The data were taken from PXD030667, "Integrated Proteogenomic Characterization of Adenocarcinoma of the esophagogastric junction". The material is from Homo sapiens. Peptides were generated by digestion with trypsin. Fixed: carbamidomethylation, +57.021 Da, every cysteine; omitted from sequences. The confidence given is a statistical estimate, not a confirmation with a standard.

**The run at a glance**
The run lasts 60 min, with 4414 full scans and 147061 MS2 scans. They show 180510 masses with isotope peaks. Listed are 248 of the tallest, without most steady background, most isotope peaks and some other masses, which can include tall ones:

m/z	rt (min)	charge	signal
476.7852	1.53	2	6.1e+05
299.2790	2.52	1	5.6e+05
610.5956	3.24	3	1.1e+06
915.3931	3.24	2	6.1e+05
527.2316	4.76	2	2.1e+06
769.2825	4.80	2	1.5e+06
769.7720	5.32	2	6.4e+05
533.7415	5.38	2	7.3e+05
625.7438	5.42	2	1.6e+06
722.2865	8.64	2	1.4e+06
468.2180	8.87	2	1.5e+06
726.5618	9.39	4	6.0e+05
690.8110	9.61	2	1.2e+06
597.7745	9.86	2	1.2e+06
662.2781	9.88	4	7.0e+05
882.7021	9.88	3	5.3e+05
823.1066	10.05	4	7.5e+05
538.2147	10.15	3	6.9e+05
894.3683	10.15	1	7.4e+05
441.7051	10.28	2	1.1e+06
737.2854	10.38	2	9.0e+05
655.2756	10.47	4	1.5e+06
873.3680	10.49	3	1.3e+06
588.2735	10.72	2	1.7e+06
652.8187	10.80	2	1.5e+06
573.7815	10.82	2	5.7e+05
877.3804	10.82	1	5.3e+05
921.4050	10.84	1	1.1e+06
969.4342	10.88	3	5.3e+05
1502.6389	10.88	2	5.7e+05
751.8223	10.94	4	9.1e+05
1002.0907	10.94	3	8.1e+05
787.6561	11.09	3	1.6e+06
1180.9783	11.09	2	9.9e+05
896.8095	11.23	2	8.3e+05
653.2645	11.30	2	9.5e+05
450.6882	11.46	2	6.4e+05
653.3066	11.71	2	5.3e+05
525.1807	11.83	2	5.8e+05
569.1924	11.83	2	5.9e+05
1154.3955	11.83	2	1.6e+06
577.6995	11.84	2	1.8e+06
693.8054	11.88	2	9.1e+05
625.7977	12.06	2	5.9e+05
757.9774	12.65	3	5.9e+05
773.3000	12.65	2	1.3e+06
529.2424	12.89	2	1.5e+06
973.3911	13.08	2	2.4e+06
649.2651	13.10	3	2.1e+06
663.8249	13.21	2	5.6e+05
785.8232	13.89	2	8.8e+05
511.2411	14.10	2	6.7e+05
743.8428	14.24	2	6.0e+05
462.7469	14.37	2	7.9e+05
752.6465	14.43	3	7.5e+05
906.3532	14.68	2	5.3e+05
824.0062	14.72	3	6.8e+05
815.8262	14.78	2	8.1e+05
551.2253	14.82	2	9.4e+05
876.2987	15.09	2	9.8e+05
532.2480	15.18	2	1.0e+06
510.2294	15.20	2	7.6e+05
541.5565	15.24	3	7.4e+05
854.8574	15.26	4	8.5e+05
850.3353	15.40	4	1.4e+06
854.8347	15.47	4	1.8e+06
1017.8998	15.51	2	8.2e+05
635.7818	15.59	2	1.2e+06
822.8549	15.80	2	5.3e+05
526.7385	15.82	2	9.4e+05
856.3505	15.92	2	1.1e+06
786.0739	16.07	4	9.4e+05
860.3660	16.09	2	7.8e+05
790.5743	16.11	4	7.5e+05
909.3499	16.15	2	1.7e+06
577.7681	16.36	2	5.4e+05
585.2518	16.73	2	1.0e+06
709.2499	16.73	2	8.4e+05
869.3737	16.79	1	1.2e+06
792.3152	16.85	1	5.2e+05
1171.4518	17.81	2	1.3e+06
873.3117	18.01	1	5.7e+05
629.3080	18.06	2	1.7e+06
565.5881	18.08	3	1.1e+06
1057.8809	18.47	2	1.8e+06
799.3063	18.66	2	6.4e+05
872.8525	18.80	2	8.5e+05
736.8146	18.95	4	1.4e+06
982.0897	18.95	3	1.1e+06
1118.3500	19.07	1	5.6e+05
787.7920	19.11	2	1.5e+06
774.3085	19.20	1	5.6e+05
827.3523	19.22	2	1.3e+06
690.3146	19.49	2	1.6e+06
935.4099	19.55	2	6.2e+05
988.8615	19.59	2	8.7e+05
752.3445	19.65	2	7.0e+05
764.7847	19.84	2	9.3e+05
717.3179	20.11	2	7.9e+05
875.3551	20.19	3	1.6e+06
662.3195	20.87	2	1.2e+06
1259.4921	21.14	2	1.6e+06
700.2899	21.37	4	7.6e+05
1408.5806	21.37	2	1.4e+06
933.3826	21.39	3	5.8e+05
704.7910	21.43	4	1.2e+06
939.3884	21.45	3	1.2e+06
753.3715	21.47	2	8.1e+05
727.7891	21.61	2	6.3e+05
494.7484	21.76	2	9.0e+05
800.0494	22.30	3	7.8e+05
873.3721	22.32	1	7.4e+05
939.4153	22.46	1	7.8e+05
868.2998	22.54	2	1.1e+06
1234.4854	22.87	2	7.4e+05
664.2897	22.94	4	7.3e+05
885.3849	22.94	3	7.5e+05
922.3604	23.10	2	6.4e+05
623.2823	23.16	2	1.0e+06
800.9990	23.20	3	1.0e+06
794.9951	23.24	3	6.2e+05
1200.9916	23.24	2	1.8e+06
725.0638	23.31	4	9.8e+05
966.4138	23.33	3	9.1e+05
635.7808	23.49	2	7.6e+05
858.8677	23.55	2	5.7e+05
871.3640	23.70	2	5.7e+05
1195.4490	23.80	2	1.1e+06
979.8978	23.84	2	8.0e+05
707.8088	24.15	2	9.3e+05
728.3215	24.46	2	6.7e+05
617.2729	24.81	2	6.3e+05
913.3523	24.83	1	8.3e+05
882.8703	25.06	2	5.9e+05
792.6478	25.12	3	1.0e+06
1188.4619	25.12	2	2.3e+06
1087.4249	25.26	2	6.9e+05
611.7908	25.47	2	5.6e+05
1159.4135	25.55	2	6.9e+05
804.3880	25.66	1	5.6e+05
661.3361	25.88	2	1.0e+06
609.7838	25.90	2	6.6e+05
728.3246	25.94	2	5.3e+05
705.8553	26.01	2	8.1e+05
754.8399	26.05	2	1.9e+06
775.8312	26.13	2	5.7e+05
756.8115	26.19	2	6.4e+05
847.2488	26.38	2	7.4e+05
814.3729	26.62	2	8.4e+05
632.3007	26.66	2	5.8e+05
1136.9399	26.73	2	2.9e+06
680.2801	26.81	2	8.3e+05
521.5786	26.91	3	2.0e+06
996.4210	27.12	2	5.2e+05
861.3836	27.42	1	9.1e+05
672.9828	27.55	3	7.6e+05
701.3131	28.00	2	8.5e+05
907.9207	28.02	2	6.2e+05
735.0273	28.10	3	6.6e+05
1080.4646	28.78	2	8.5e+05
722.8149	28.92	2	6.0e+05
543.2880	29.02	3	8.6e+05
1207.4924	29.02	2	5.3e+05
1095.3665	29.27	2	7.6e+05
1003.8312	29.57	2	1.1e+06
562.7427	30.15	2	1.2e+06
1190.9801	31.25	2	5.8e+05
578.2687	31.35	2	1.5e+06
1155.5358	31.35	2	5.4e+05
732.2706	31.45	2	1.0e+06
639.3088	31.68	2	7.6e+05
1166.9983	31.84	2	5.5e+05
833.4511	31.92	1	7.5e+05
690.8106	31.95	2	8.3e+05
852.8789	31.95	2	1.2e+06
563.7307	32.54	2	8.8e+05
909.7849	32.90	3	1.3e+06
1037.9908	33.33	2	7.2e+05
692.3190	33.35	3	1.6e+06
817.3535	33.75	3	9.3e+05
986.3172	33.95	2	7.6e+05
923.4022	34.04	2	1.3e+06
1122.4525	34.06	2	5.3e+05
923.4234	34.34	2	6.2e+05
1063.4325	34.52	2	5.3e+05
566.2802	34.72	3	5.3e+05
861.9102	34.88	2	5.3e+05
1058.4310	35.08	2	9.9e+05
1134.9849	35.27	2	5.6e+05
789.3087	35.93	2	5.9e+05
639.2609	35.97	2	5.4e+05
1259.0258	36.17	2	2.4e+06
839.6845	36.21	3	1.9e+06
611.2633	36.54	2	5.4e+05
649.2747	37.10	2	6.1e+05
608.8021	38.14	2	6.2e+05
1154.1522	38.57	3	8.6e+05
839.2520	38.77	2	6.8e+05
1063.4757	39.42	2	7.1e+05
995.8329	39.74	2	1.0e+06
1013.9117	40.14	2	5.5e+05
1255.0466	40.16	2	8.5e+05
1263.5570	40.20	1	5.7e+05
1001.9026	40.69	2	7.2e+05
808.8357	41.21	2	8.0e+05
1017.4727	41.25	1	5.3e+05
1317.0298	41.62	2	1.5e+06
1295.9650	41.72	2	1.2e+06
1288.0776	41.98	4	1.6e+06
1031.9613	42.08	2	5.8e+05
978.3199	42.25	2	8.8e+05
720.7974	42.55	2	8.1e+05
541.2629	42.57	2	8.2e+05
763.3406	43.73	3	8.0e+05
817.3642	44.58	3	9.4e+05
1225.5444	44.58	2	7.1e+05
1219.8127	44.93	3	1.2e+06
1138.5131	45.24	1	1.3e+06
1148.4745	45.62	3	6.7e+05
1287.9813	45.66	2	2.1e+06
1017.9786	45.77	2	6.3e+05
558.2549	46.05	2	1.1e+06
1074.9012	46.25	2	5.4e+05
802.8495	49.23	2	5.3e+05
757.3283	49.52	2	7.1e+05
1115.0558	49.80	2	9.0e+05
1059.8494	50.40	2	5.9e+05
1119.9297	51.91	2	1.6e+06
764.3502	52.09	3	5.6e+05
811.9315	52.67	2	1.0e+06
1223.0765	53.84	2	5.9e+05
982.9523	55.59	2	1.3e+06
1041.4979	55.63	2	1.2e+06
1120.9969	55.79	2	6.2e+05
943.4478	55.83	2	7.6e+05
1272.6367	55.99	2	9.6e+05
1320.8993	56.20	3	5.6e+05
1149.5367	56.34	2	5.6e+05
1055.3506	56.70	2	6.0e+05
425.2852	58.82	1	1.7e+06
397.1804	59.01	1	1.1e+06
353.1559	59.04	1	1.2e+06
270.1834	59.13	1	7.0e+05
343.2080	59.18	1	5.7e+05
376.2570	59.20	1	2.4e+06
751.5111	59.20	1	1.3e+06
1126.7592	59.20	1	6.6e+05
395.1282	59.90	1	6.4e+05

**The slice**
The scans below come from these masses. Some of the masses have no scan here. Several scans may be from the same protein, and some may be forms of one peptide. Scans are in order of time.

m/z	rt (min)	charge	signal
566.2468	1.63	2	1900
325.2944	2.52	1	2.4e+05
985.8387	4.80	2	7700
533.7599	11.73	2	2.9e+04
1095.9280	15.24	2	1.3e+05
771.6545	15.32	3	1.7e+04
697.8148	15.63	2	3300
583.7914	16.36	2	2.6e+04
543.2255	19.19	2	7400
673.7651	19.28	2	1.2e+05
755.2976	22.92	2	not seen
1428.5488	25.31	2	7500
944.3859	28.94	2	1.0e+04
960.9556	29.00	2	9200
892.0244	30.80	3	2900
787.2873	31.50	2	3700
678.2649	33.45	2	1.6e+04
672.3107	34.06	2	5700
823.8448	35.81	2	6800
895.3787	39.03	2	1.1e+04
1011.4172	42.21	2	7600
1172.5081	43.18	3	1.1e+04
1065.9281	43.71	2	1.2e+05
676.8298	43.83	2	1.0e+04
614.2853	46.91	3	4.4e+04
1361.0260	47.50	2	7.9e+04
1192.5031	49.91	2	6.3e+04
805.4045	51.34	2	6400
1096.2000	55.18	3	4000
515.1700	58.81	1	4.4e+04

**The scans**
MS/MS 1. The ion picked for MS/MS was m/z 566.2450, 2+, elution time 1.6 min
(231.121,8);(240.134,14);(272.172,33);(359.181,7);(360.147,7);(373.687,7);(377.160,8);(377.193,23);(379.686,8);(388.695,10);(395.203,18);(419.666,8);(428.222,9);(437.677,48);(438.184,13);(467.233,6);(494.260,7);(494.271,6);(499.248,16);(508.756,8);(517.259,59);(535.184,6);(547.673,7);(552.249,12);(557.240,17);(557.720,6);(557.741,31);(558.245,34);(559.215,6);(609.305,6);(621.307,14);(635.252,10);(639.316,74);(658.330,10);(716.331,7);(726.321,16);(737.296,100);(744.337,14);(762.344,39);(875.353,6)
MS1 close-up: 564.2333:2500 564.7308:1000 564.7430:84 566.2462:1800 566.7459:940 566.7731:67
ID: EKHPNSS(+79.97)PR, high, 90% / EKHPNS(+79.97)SPR, very low, 10%
Positional isomers that this scan does not fully resolve.
Fragment matches (first sequence): 272.172 [y2], 737.296 [y6], 437.677 [y7^2], 395.203 [b3], 428.222 [y4-H3PO4], 639.316 [y6-H3PO4], 360.147 [y6-H2O^2], 388.695 [y7-H3PO4^2], 240.134 [b2-H2O], 377.193 [b3-H2O], 762.344 [b7-H3PO4], 517.259 [parent-H3PO4^2], 557.240 [parent-H2O^2], 557.741 [parent-NH3^2], 558.245 [parent-NH3^2 13C]

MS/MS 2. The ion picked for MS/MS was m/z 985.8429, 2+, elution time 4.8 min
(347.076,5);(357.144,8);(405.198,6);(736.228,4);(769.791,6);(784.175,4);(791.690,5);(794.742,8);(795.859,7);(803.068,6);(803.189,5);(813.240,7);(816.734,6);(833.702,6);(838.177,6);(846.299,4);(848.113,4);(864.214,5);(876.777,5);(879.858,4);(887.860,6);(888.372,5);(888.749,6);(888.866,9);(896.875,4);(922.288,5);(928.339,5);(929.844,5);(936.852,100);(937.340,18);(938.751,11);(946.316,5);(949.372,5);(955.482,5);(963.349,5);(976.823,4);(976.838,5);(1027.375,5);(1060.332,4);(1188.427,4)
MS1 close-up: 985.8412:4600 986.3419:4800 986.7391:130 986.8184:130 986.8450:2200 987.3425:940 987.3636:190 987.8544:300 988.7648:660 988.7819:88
ID: KQEDS(+79.97)DKDS(+79.97)DEEEEK, low, 60%
Fragment matches: 405.198 [y3], 1060.332 [y8], 1188.427 [y9], 936.852 [parent-H3PO4^2], 976.838 [parent-H2O^2]

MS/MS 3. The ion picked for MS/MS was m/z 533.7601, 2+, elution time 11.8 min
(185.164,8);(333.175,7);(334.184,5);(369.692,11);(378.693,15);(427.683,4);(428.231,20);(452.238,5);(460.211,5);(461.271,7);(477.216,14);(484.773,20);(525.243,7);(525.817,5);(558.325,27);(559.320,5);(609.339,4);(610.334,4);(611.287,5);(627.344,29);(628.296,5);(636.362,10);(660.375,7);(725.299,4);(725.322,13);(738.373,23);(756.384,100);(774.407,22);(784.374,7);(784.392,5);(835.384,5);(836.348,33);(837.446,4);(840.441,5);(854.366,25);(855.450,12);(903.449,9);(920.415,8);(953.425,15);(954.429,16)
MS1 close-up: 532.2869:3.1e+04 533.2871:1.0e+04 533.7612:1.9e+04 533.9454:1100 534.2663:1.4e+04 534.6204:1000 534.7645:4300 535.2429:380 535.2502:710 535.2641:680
ID: LVES(+79.97)PKEGK, very high, 99%
Fragment matches: 333.175 [y3], 461.271 [y4], 558.325 [y5], 725.322 [y6], 854.366 [y7], 427.683 [y7^2], 953.425 [y8], 477.216 [y8^2], 920.415 [b8], 627.344 [y6-H3PO4], 756.384 [y7-H3PO4], 836.348 [y7-H2O], 378.693 [y7-H3PO4^2], 855.450 [y8-H3PO4], 428.231 [y8-H3PO4^2], 636.362 [b6-H3PO4], 185.164 [a2], 484.773 [parent-H3PO4^2], 525.243 [parent-NH3^2], 954.429 [y8 13C]

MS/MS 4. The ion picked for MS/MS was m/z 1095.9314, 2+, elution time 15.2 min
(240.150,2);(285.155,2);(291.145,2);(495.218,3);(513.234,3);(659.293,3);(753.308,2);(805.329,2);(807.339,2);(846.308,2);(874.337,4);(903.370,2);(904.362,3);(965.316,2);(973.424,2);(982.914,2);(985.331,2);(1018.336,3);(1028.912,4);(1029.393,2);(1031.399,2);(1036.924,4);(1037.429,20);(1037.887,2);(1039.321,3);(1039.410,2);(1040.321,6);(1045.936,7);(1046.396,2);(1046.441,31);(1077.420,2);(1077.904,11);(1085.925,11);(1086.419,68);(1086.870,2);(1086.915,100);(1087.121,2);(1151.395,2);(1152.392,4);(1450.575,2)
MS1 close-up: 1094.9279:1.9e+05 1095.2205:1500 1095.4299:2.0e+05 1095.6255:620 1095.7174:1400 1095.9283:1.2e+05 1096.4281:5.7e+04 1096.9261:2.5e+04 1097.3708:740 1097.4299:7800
ID: unknown

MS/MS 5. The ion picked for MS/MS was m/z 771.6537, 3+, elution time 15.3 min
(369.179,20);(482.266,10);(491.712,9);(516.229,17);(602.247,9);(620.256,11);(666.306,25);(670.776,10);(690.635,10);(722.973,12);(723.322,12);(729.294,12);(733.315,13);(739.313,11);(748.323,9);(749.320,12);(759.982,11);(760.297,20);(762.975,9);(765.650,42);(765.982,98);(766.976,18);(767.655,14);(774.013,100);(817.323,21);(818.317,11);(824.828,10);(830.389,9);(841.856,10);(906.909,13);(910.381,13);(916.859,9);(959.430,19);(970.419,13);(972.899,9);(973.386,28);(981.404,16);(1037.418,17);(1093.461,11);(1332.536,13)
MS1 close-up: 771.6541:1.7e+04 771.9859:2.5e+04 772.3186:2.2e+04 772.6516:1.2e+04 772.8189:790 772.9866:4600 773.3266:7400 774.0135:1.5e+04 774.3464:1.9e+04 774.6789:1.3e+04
ID: none found

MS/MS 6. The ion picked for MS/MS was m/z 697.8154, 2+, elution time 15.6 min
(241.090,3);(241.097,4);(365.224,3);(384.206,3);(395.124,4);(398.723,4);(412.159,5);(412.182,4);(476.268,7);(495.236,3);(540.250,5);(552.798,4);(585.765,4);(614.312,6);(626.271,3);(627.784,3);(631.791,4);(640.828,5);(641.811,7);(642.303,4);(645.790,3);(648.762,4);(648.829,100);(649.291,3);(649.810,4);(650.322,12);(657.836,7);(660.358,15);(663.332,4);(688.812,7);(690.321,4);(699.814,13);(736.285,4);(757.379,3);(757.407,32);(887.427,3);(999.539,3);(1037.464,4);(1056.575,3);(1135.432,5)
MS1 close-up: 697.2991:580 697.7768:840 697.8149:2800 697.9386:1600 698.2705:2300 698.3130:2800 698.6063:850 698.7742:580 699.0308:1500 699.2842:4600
ID: S(+79.97)GNGNKPPSTDLK, very high, 99%
Fragment matches: 476.268 [y4], 660.358 [y6], 757.407 [y7], 999.539 [y9], 1056.575 [y10], 614.312 [y12^2], 1135.432 [b11], 241.090 [b3-H3PO4], 412.159 [b5-H3PO4], 540.250 [b6-H3PO4], 1037.464 [b11-H3PO4], 648.829 [parent-H3PO4^2], 688.812 [parent-H2O^2]

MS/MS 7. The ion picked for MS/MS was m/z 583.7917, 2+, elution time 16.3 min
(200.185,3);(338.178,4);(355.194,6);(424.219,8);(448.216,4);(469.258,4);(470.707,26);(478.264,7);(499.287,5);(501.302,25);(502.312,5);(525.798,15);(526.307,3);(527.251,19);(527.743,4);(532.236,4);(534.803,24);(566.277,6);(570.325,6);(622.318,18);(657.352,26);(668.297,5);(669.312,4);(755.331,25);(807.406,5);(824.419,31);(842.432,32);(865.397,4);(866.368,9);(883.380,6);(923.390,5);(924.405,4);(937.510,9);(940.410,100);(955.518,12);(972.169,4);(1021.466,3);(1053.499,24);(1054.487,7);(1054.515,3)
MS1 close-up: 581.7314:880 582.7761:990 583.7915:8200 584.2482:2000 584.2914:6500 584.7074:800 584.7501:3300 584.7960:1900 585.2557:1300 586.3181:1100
ID: ILGQSS(+79.97)PEKK, very high, 99%
Fragment matches: 501.302 [y4], 668.297 [y5], 755.331 [y6], 883.380 [y7], 940.410 [y8], 470.707 [y8^2], 1053.499 [y9], 527.251 [y9^2], 499.287 [b5], 570.325 [y5-H3PO4], 657.352 [y6-H3PO4], 866.368 [y7-NH3], 842.432 [y8-H3PO4], 923.390 [y8-NH3], 955.518 [y9-H3PO4], 478.264 [y9-H3PO4^2], 534.803 [parent-H3PO4^2], 355.194 [int. PEK]

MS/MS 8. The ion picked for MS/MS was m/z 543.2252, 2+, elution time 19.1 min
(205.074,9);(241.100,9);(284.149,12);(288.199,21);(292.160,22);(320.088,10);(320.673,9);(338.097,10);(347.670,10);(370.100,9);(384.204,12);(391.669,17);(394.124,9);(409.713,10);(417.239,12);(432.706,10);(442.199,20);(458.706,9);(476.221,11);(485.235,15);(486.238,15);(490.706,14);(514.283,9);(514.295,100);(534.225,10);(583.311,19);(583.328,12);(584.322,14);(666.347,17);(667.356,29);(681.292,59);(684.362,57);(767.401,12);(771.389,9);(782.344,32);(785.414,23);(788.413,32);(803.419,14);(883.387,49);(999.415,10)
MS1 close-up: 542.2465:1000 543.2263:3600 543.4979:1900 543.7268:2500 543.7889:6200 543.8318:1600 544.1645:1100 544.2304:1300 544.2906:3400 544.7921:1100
ID: SDTTS(+79.97)PELR, very high, 99%
Fragment matches: 288.199 [y2], 417.239 [y3], 514.295 [y4], 681.292 [y5], 782.344 [y6], 391.669 [y6^2], 883.387 [y7], 442.199 [y7^2], 583.328 [y5-H3PO4], 292.160 [y5-H3PO4^2], 684.362 [y6-H3PO4], 785.414 [y7-H3PO4], 490.706 [y8-H2O^2], 534.225 [parent-H2O^2], 370.100 [int. TTS(+79.97)]

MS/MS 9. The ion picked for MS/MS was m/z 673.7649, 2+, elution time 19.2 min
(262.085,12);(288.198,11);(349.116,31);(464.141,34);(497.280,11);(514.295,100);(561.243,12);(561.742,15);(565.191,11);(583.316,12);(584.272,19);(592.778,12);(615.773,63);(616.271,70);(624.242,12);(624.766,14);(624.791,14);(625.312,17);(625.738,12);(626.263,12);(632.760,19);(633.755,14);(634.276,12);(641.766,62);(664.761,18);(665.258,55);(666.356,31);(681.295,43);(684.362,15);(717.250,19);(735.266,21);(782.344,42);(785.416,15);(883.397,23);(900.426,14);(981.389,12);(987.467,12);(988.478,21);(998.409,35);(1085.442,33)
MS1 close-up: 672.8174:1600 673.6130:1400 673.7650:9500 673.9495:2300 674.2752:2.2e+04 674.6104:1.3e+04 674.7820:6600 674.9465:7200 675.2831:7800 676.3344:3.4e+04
Against scan 8, this peptide measures about 261.08 Da heavier. Shared peaks include scan 8's y2, y4, y5, y6 and y7.
ID: M(+15.99)NSDTTS(+79.97)PELR, very high, 99%
Fragment matches: 288.198 [y2], 514.295 [y4], 681.295 [y5], 782.344 [y6], 883.397 [y7], 998.409 [y8], 1085.442 [y9], 262.085 [b2], 349.116 [b3], 464.141 [b4], 565.191 [b5], 497.280 [y4-NH3], 583.316 [y5-H3PO4], 684.362 [y6-H3PO4], 785.416 [y7-H3PO4], 900.426 [y8-H3PO4], 981.389 [y8-NH3], 987.467 [y9-H3PO4], 735.266 [b7-H3PO4], 641.766 [parent-CH4SO^2], 664.761 [parent-H2O^2], 665.258 [parent-NH3^2]

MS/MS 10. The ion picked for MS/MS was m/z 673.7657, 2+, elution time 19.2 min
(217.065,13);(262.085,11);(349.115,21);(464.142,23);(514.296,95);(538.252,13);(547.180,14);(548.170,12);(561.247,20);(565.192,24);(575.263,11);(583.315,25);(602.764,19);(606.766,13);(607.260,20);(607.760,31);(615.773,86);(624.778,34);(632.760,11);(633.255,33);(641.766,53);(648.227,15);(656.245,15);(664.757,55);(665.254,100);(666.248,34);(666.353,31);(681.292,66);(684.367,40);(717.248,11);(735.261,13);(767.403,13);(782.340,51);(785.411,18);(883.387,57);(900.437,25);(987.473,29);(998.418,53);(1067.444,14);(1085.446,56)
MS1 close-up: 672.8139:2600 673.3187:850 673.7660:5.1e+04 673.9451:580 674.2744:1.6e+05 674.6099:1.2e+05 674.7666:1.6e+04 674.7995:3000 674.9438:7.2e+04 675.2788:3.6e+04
The same precursor as scan 9 and at about the same time. Shared peaks include that scan's b4, b5, y4, y5, y6, y7, y8 and y9.
ID: M(+15.99)NSDTTS(+79.97)PELR, very high, 99%
Fragment matches: 514.296 [y4], 681.292 [y5], 782.340 [y6], 883.387 [y7], 998.418 [y8], 1085.446 [y9], 262.085 [b2], 349.115 [b3], 464.142 [b4], 565.192 [b5], 583.315 [y5-H3PO4], 684.367 [y6-H3PO4], 785.411 [y7-H3PO4], 900.437 [y8-H3PO4], 987.473 [y9-H3PO4], 1067.444 [y9-H2O], 547.180 [b5-H2O], 548.170 [b5-NH3], 648.227 [b6-H2O], 735.261 [b7-H3PO4], 624.778 [parent-H3PO4^2], 641.766 [parent-CH4SO^2], 664.757 [parent-H2O^2], 665.254 [parent-NH3^2]

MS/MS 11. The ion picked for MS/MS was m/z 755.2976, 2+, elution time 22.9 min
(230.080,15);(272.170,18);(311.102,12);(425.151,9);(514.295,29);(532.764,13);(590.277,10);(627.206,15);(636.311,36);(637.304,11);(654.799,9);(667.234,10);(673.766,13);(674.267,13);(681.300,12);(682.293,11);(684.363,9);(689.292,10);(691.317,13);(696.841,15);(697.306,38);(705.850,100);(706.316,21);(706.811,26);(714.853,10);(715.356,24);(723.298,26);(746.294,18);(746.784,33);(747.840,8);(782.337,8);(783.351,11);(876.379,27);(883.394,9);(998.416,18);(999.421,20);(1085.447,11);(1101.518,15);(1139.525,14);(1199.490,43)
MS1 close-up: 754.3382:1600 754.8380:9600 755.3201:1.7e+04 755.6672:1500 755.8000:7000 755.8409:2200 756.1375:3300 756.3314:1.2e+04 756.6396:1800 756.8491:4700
Against scan 10, the neutral mass is about 163.06 Da heavier. Shared peaks include scan 10's y4, y5, y6, y7, y8 and y9. Shifted by that mass: scan 10's b2 to 425.151 (b3 here), b4 to 627.206 (b5 here).
ID: YM(+15.99)NSDTTS(+79.97)PELR, high, 95%
Fragment matches: 514.295 [y4], 681.300 [y5], 782.337 [y6], 883.394 [y7], 998.416 [y8], 1085.447 [y9], 1199.490 [y10], 673.766 [y11^2], 311.102 [b2], 425.151 [b3], 627.206 [b5], 684.363 [y6-H3PO4], 1101.518 [y10-H3PO4], 706.316 [parent-H3PO4^2], 723.298 [parent-CH4SO^2], 746.294 [parent-H2O^2], 746.784 [parent-NH3^2], 674.267 [y11^2 13C], 706.811 [parent-H3PO4^2 13C], 999.421 [y8 13C]

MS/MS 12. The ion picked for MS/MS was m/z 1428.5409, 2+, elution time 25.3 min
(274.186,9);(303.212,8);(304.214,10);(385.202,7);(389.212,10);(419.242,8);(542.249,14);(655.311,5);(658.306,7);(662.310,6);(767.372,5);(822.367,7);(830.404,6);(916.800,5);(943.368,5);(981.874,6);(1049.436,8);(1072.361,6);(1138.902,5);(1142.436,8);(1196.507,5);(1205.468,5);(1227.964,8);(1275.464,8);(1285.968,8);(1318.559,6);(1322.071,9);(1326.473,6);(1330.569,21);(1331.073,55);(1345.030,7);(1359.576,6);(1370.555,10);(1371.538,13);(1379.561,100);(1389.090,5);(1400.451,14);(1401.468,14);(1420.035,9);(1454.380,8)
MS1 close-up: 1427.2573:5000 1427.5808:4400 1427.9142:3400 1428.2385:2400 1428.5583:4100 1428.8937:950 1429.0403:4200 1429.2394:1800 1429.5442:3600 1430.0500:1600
ID: S(+79.97)SLPVTEDEKEEESS(+79.97)EEEDEDKR, very low, 20% / S(+79.97)SLPVTEDEKEEES(+79.97)SEEEDEDKR, very low, 15% / SS(+79.97)LPVTEDEKEEESS(+79.97)EEEDEDKR, very low, 10% / SS(+79.97)LPVTEDEKEEES(+79.97)SEEEDEDKR, very low, 5%
Positional isomers that this scan does not fully resolve.
Fragment matches (first sequence): 303.212 [y2], 662.310 [y5], 1049.436 [y8], 1345.030 [y22^2], 1205.468 [y10-H3PO4], 1379.561 [parent-H3PO4^2], 1420.035 [parent-NH3^2], 542.249 [int. PVTED]

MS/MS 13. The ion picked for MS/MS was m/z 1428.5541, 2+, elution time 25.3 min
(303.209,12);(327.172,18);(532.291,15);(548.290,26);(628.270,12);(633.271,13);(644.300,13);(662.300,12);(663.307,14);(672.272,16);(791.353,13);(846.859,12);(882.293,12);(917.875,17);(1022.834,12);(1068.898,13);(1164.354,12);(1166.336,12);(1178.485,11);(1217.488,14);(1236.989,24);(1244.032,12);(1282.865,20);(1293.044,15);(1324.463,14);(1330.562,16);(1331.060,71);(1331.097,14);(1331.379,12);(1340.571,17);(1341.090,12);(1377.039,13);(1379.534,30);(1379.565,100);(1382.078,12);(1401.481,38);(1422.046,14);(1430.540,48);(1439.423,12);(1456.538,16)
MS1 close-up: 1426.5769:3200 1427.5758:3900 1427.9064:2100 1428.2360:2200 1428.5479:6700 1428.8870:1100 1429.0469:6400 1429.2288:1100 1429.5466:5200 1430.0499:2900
ID: S(+79.97)SLPVTEDEKEEESS(+79.97)EEEDEDKR, very low, 20% / S(+79.97)SLPVTEDEKEEES(+79.97)SEEEDEDKR, very low, 15% / SS(+79.97)LPVTEDEKEEESS(+79.97)EEEDEDKR, very low, 10% / SS(+79.97)LPVTEDEKEEES(+79.97)SEEEDEDKR, very low, 5%
Positional isomers that this scan does not fully resolve.
Fragment matches (first sequence): 303.209 [y2], 662.300 [y5], 791.353 [y6], 644.300 [y5-H2O], 1293.044 [y21-NH3^2], 1379.565 [parent-H3PO4^2]

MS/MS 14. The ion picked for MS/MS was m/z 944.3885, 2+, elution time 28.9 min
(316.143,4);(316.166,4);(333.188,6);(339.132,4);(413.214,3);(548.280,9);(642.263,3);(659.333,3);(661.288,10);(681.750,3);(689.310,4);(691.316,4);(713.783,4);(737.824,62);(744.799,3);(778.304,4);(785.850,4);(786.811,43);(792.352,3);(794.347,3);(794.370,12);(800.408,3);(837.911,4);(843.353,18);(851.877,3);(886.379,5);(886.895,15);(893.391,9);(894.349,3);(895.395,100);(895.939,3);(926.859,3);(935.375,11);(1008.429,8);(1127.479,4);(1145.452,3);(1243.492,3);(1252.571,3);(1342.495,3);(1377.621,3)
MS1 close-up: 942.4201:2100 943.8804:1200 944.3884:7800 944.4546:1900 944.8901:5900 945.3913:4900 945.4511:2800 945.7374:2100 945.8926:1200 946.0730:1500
ID: SDLPGS(+79.97)DKDTEDGSAWK, very high, 99%
Fragment matches: 333.188 [y2], 548.280 [y5], 792.352 [y7], 893.391 [y8], 1008.429 [y9], 786.811 [y14^2], 843.353 [y15^2], 778.304 [b15^2], 316.166 [y2-NH3], 689.310 [y13-H3PO4^2], 737.824 [y14-H3PO4^2], 794.370 [y15-H3PO4^2], 851.877 [y16-H3PO4^2], 1127.479 [b11-H3PO4], 895.395 [parent-H3PO4^2], 935.375 [parent-H2O^2]

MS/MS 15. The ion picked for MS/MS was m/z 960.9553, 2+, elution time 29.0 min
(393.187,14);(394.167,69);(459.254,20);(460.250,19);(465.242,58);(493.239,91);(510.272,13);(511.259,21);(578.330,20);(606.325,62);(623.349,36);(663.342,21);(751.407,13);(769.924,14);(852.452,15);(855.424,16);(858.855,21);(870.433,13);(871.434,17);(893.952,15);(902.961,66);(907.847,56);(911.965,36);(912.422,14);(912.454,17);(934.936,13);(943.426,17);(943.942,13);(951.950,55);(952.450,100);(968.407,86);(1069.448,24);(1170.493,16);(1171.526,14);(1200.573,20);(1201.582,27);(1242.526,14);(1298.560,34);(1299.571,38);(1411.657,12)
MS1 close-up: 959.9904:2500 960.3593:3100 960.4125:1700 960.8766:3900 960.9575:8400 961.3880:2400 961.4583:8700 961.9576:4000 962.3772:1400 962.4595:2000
ID: QPGQVIGATTPSTGS(+79.97)PTNK, moderate, 75% / QPGQVIGATTPS(+79.97)TGSPTNK, very low, 10% / QPGQVIGATTPST(+79.97)GSPTNK, very low, 5%
Positional isomers that this scan does not fully resolve.
Fragment matches (first sequence): 459.254 [y4], 968.407 [y9], 1069.448 [y10], 1170.493 [y11], 1298.560 [y13], 1411.657 [y14], 510.272 [b5], 623.349 [b6], 751.407 [b8], 852.452 [b9], 870.433 [y9-H3PO4], 1200.573 [y13-H3PO4], 393.187 [b4-H2O], 394.167 [b4-NH3], 493.239 [b5-NH3], 606.325 [b6-NH3], 663.342 [b7-NH3], 911.965 [parent-H3PO4^2], 951.950 [parent-H2O^2], 952.450 [parent-NH3^2], 1201.582 [y13-H3PO4 13C], 1299.571 [y13 13C]

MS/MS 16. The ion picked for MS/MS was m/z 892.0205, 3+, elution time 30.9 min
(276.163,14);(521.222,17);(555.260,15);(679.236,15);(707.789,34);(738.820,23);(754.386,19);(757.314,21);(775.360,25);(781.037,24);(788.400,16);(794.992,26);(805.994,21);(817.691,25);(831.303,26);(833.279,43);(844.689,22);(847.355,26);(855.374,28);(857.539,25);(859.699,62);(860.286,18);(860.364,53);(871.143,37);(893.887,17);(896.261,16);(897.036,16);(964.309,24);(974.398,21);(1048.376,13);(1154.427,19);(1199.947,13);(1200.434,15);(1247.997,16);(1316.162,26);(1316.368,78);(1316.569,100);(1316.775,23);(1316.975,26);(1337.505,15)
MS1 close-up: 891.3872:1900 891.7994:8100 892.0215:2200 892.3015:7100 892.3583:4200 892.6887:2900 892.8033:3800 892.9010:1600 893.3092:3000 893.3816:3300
ID: none found

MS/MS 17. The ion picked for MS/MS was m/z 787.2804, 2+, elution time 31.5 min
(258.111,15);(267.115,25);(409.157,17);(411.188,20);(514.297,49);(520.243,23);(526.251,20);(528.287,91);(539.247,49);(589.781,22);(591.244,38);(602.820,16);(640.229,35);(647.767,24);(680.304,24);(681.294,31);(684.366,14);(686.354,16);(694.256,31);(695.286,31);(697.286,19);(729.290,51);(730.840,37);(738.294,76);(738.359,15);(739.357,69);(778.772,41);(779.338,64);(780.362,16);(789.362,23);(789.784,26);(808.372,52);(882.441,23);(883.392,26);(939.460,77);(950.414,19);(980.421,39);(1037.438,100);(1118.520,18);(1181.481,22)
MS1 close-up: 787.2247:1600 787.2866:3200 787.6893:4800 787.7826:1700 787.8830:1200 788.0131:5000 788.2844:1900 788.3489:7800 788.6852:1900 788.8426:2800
Relative to scan 11, the neutral mass is about 63.97 Da heavier. The peaks in common include scan 11's y4, y5 and y7.
ID: YMNS(+79.97)DTTS(+79.97)PELR, high, 95%
Fragment matches: 514.297 [y4], 681.294 [y5], 883.392 [y7], 640.229 [y10^2], 409.157 [b3], 684.366 [y6-H3PO4], 980.421 [y8-H2O], 1181.481 [y10-H3PO4], 591.244 [y10-H3PO4^2], 694.256 [b6-H3PO4], 267.115 [a2], 738.294 [parent-H3PO4^2], 778.772 [parent-NH3^2]

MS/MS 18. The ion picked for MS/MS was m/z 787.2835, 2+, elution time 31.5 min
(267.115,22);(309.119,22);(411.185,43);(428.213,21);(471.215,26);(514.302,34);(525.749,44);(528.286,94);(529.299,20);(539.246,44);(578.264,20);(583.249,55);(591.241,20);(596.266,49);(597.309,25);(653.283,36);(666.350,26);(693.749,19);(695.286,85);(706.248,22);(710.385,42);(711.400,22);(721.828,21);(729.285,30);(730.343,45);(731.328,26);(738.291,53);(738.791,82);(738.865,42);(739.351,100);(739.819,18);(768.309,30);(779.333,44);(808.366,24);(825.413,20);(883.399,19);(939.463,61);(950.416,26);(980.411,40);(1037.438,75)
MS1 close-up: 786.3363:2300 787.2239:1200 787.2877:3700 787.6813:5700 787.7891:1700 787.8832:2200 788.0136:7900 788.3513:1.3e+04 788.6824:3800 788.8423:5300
ID: YMNS(+79.97)DTTS(+79.97)PELR, moderate, 65% / YMNSDT(+79.97)TS(+79.97)PELR, very low, 10% / YMNS(+79.97)DTT(+79.97)SPELR, very low, 5% / YMNSDTT(+79.97)S(+79.97)PELR, very low, 5%
Positional isomers that this scan does not fully resolve.
Fragment matches (first sequence): 514.302 [y4], 883.399 [y7], 980.411 [y8-H2O], 591.241 [y10-H3PO4^2], 267.115 [a2], 738.291 [parent-H3PO4^2], 738.791 [parent-H3PO4^2 13C]

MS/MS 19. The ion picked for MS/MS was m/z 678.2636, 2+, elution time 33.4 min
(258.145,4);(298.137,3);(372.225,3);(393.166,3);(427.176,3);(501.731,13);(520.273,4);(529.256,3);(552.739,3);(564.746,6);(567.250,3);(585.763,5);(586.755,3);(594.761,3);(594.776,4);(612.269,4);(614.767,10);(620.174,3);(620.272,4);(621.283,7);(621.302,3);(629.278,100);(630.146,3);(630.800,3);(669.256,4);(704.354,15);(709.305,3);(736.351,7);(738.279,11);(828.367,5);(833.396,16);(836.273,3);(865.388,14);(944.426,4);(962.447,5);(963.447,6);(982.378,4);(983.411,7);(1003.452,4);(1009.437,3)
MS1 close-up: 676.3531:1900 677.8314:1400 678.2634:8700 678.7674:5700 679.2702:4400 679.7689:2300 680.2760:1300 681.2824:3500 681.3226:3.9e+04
ID: S(+79.97)WHEESPFEK, very high, 99%
Fragment matches: 520.273 [y4], 736.351 [y6], 865.388 [y7], 501.731 [y8^2], 594.776 [y9^2], 620.174 [b4], 836.273 [b6], 258.145 [y2-H2O], 585.763 [y9-H2O^2], 393.166 [b3-H3PO4], 738.279 [b6-H3PO4], 629.278 [parent-H3PO4^2], 669.256 [parent-H2O^2]

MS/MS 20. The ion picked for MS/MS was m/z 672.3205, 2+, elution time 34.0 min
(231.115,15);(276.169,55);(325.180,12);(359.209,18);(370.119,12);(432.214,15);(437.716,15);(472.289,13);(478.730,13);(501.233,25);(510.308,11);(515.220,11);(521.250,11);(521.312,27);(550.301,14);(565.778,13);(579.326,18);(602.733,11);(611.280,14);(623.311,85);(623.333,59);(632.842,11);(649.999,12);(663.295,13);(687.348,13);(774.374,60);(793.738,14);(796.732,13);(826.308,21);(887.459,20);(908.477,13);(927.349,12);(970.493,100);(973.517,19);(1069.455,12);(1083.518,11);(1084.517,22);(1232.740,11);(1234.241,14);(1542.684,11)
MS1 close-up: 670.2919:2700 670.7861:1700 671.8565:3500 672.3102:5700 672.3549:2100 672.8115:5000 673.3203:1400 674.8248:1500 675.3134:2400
ID: FKT(+79.97)ITTAYYR, high, 90%
Fragment matches: 774.374 [y6], 887.459 [y7], 276.169 [b2], 970.493 [y8-H3PO4], 359.209 [b3-H3PO4], 472.289 [b4-H3PO4], 908.477 [b8-H3PO4], 623.333 [parent-H3PO4^2]

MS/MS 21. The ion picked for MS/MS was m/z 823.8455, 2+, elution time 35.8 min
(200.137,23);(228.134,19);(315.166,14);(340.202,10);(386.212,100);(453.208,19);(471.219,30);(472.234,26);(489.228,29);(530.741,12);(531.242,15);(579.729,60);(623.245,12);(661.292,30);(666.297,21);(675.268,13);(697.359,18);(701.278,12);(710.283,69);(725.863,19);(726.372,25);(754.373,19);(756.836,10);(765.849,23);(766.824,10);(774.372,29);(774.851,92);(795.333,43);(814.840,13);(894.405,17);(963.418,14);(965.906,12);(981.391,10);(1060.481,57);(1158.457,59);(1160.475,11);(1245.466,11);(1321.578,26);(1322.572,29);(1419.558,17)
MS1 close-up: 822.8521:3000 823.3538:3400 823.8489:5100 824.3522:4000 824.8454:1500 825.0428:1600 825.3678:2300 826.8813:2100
ID: NISSSPS(+79.97)VES(+79.97)LPGGR, very high, 99%
Fragment matches: 386.212 [y4], 666.297 [y6], 795.333 [y7], 894.405 [y8], 1158.457 [y10], 579.729 [y10^2], 623.245 [y11^2], 1419.558 [y13], 710.283 [y13^2], 766.824 [y14^2], 228.134 [b2], 315.166 [b3], 489.228 [b5], 981.391 [b9], 697.359 [y7-H3PO4], 963.418 [y9-H3PO4], 1060.481 [y10-H3PO4], 530.741 [y10-H3PO4^2], 1321.578 [y13-H3PO4], 661.292 [y13-H3PO4^2], 701.278 [y13-H2O^2], 471.219 [b5-H2O], 754.373 [b8-H3PO4], 200.137 [a2], 774.851 [parent-H3PO4^2], 814.840 [parent-H2O^2], 531.242 [y10-H3PO4^2 13C], 1322.572 [y13-H3PO4 13C]

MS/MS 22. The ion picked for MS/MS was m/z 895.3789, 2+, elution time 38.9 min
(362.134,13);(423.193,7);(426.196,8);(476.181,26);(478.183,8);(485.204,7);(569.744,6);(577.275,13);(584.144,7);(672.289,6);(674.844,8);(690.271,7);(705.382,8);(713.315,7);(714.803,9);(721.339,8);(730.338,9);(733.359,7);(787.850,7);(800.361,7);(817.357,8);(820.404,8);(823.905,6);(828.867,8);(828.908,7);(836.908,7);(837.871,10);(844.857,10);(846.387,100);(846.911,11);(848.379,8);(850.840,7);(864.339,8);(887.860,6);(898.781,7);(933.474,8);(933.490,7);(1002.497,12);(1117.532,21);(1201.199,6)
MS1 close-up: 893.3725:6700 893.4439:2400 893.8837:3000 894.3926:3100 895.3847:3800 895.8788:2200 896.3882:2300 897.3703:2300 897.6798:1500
ID: TMENVDS(+79.97)LDKLECR, very high, 99%
Fragment matches: 577.275 [y4], 705.382 [y5], 820.404 [y6], 933.490 [y7], 714.803 [y11^2], 844.857 [y13^2], 362.134 [b3], 476.181 [b4], 690.271 [b6], 1002.497 [y8-H3PO4], 1117.532 [y9-H3PO4], 730.338 [y12-H3PO4^2], 846.387 [parent-H3PO4^2]

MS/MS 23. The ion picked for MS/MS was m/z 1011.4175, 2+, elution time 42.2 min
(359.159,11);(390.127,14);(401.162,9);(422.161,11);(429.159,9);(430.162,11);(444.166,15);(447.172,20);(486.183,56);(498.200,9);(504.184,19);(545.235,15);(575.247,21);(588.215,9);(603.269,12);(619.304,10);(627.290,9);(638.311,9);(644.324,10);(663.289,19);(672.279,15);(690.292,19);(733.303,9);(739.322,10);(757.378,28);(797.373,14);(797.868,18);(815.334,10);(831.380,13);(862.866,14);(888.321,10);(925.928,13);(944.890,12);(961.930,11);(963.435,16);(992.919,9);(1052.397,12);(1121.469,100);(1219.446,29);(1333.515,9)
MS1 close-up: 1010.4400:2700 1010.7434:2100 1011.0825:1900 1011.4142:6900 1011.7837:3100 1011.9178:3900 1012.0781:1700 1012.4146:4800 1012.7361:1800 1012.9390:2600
ID: (+42.01)-STDTGVSLPS(+79.97)YEEDQGSK, moderate, 80% / (+42.01)-STDTGVSLPSYEEDQGS(+79.97)K, very low, 10%
Positional isomers that this scan does not fully resolve.
Fragment matches (first sequence): 663.289 [y6], 1219.446 [y10], 447.172 [b4], 504.184 [b5], 603.269 [b6], 690.292 [b7], 1121.469 [y10-H3PO4], 429.159 [b4-H2O], 486.183 [b5-H2O], 672.279 [b7-H2O]

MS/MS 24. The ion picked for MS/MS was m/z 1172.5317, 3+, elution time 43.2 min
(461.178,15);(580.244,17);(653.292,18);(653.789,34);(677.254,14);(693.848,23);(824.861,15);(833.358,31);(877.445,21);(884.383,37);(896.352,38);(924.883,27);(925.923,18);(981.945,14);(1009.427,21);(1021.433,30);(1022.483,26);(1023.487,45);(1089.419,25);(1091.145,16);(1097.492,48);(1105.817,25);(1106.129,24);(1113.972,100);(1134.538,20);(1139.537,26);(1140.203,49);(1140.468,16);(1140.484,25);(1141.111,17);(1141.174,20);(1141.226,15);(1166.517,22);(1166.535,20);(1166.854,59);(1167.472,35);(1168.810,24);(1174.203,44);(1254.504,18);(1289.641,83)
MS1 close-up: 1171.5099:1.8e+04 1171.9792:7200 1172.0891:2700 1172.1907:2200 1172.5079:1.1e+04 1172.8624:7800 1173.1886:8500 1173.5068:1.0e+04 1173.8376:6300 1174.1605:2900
ID: unassigned

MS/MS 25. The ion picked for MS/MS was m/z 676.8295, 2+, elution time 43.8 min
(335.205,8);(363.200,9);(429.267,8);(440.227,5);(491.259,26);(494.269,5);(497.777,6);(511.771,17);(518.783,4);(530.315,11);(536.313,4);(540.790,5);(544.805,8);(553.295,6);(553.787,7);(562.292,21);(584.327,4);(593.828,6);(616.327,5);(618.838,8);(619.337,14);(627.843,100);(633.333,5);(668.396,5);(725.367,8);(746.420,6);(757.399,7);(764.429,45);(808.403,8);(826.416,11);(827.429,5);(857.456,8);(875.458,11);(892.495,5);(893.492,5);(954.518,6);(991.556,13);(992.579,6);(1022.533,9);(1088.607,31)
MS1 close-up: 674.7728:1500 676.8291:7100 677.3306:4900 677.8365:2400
ID: S(+79.97)PPVQPHTPVTI, very high, 99%
Fragment matches: 429.267 [y4], 530.315 [y5], 764.429 [y7], 892.495 [y8], 991.556 [y9], 1088.607 [y10], 544.805 [y10^2], 746.420 [y7-H2O], 875.458 [y8-NH3], 584.327 [y11-H2O^2], 363.200 [b4-H3PO4], 491.259 [b5-H3PO4], 725.367 [b7-H3PO4], 826.416 [b8-H3PO4], 1022.533 [b10-H3PO4], 511.771 [b10-H3PO4^2], 562.292 [b11-H3PO4^2], 627.843 [parent-H3PO4^2], 633.333 [int. PHTPVT], 893.492 [y8 13C]

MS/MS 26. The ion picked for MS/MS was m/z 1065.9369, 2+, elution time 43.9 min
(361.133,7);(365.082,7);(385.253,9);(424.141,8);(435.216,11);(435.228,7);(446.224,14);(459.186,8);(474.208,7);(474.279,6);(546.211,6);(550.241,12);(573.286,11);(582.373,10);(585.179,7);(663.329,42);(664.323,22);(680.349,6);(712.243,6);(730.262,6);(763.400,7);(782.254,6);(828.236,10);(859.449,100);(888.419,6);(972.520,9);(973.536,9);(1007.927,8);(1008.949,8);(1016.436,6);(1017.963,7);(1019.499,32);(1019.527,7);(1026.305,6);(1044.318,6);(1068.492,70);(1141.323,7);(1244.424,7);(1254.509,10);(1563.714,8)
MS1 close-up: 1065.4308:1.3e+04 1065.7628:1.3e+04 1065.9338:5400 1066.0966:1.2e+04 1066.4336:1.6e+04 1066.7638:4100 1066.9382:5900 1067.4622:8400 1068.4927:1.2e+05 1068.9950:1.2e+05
ID: N(+0.98)GT(+79.97)GQSSDSEDLPVLDNSSK, moderate, 80%
Fragment matches: 435.216 [y4], 550.241 [y5], 663.329 [y6], 859.449 [y8], 972.520 [y9], 828.236 [b8], 1044.318 [b10], 730.262 [b8-H3PO4], 1026.305 [b10-H2O], 1141.323 [b11-H2O]

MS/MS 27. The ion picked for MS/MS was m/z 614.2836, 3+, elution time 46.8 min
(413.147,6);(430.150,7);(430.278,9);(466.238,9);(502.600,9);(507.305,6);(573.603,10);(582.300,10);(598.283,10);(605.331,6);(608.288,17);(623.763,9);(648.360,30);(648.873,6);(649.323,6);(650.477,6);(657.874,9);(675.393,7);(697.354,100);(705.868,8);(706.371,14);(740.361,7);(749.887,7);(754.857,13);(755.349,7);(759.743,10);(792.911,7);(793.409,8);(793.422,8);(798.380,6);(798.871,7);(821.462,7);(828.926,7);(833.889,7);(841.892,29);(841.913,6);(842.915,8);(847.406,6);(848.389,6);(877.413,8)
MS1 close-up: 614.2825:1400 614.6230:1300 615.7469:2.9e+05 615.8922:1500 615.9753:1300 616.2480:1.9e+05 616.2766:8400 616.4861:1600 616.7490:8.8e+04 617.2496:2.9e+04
ID: unidentified

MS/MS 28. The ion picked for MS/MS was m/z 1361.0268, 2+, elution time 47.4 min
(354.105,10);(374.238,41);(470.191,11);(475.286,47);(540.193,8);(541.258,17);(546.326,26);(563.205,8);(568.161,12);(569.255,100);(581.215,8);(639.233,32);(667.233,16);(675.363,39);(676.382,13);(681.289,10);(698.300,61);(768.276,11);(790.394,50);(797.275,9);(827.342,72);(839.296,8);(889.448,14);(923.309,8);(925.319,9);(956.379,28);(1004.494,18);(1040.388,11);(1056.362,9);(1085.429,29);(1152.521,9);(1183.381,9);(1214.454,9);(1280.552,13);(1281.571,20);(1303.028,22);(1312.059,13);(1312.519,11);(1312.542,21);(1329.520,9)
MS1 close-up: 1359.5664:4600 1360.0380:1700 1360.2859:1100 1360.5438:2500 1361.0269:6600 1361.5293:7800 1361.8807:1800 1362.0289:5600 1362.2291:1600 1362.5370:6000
ID: GDLS(+79.97)DVEEEEEEEM(+15.99)DVDEATGAVK, very high, 99%
Fragment matches: 374.238 [y4], 475.286 [y5], 546.326 [y6], 675.363 [y7], 790.394 [y8], 889.448 [y9], 1004.494 [y10], 1280.552 [y12], 568.161 [b5], 667.233 [b6], 925.319 [b8], 1183.381 [b10], 470.191 [b5-H3PO4], 569.255 [b6-H3PO4], 698.300 [b7-H3PO4], 827.342 [b8-H3PO4], 956.379 [b9-H3PO4], 1085.429 [b10-H3PO4], 1214.454 [b11-H3PO4], 639.233 [a6], 1312.059 [parent-H3PO4^2]

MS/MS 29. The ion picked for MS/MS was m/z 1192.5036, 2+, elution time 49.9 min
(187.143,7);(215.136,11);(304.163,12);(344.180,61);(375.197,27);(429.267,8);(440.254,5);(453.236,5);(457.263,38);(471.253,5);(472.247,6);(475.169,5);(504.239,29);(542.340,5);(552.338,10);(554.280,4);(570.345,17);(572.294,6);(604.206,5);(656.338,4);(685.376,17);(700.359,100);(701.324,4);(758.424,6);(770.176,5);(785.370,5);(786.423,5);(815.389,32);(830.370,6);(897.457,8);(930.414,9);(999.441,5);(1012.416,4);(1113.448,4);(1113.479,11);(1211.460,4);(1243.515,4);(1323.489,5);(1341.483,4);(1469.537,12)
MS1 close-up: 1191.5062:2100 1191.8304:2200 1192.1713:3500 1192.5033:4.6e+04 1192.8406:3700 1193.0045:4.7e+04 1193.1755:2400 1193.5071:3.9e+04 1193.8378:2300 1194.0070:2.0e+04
ID: TIELLDTEEENS(+79.97)DDPVEAER, very high, 99%
Fragment matches: 304.163 [y2], 375.197 [y3], 504.239 [y4], 700.359 [y6], 815.389 [y7], 930.414 [y8], 1211.460 [y10], 1469.537 [y12], 215.136 [b2], 344.180 [b3], 457.263 [b4], 570.345 [b5], 685.376 [b6], 786.423 [b7], 999.441 [y9-H3PO4], 1113.479 [y10-H3PO4], 1323.489 [y11-NH3], 1012.416 [y17-NH3^2], 552.338 [b5-H2O], 897.457 [b8-H2O], 187.143 [a2], 429.267 [a4], 758.424 [a7], 475.169 [int. DTEE]

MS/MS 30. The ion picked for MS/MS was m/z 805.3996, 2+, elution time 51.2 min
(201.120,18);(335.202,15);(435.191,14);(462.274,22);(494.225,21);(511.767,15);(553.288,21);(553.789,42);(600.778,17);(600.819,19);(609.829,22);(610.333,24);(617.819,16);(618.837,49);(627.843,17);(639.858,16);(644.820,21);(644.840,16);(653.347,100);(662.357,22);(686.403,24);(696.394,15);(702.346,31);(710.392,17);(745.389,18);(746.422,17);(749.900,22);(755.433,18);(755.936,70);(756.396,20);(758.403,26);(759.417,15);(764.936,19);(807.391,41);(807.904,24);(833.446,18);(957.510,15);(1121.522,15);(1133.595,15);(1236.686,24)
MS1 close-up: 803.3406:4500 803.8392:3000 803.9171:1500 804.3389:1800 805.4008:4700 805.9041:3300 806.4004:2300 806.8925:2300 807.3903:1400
ID: S(+79.97)PPVQPHTPVTISLG, moderate, 75% / SPPVQPHT(+79.97)PVTISLG, very low, 10%
Positional isomers that this scan does not fully resolve.
Fragment matches (first sequence): 686.403 [y7], 511.767 [b10-H3PO4^2], 1236.686 [b12-H3PO4], 618.837 [b12-H3PO4^2], 662.357 [b13-H3PO4^2], 702.346 [b13-H2O^2]

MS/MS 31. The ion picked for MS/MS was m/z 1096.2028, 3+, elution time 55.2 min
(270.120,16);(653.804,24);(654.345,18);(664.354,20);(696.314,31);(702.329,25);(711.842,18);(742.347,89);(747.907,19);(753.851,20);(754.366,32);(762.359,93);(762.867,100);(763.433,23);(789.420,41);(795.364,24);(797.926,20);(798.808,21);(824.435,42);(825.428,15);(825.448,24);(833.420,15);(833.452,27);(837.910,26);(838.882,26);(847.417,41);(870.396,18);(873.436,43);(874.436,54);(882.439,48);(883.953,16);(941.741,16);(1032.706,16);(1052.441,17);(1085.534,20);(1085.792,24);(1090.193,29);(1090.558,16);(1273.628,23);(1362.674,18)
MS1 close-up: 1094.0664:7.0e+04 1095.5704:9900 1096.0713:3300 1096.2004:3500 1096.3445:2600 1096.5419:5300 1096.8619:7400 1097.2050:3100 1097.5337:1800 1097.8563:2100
ID: S(+79.97)PPVQPHTPVTISLGTAPSLQNNQPVEFNH, low, 55%
Fragment matches: 270.120 [y2], 742.347 [y6], 870.396 [y7], 762.359 [y13^2], 882.439 [b17^2], 753.851 [y13-NH3^2], 702.329 [b13-H2O^2], 797.926 [b16-H3PO4^2], 837.910 [b16-H2O^2], 833.452 [b17-H3PO4^2], 873.436 [b17-H2O^2], 1362.674 [b26-NH3^2], 1090.193 [parent-H2O^3]

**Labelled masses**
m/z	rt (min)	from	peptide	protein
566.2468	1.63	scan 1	EKHPNSS(+79.97)PR (site uncertain)	ARID4A
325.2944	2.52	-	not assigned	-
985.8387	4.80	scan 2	KQEDS(+79.97)DKDS(+79.97)DEEEEK (uncertain)	ARID4A, if the peptide is right
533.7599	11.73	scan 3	LVES(+79.97)PKEGK	CCNL2
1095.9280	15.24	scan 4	not assigned	-
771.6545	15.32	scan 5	not assigned	-
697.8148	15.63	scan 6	S(+79.97)GNGNKPPSTDLK	RAB13
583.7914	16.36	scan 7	ILGQSS(+79.97)PEKK	ARID4A
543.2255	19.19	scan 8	SDTTS(+79.97)PELR	SIN3A
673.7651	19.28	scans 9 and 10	M(+15.99)NSDTTS(+79.97)PELR	SIN3A
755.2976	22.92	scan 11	YM(+15.99)NSDTTS(+79.97)PELR	SIN3A
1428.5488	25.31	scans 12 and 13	S(+79.97)SLPVTEDEKEEESS(+79.97)EEEDEDKR (only a guess)	ARID4A, if the peptide is right
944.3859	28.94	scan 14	SDLPGS(+79.97)DKDTEDGSAWK	NHERF2 (or a close relative)
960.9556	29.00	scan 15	QPGQVIGATTPSTGS(+79.97)PTNK (site uncertain)	YEATS2
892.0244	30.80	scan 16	not assigned	-
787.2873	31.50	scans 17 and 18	YMNS(+79.97)DTTS(+79.97)PELR	SIN3A
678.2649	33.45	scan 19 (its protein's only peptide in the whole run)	S(+79.97)WHEESPFEK	DUSP16 (rests on one peptide)
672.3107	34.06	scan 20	FKT(+79.97)ITTAYYR	RAB13
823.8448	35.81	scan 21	NISSSPS(+79.97)VES(+79.97)LPGGR	TBC1D5
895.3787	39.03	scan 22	TMENVDS(+79.97)LDKLECR	SIN3A
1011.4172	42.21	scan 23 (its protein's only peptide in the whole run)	(+42.01)-STDTGVSLPS(+79.97)YEEDQGSK (site uncertain)	HIGD1A (rests on one peptide)
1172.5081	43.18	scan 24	not assigned	-
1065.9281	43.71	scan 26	N(+0.98)GT(+79.97)GQSSDSEDLPVLDNSSK (uncertain)	ARID4A, if the peptide is right
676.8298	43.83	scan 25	S(+79.97)PPVQPHTPVTI	SIN3A
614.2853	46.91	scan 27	not assigned	-
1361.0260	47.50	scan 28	GDLS(+79.97)DVEEEEEEEM(+15.99)DVDEATGAVK	SIN3A
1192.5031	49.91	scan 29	TIELLDTEEENS(+79.97)DDPVEAER	SIN3A
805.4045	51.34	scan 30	S(+79.97)PPVQPHTPVTISLG (site uncertain)	SIN3A
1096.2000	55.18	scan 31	S(+79.97)PPVQPHTPVTISLGTAPSLQNNQPVEFNH (uncertain)	SIN3A, if the peptide is right
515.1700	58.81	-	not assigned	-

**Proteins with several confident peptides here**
- Scans 1 and 7: 2 peptides of AT-rich interactive domain-containing protein 4A (ARID4A, P29374). These scans cover residues 859-868 and 1158-1166 of its 1257 residues. Scans 2, 12, 13 and 26 may belong here too.
- Scans 6 and 20: 2 peptides of Ras-related protein Rab-13 (RAB13, P51153). These scans cover residues 70-79 and 178-190 of its 203 residues.
- Scans 8, 9, 10, 11, 17, 18, 22, 25, 28, 29 and 30: 8 peptides of Paired amphipathic helix protein Sin3a (SIN3A, Q96ST3). These scans cover residues 277-291, 829-852, 1078-1097, 1105-1116 and 1155-1168 of its 1273 residues. Scan 31 may belong here too.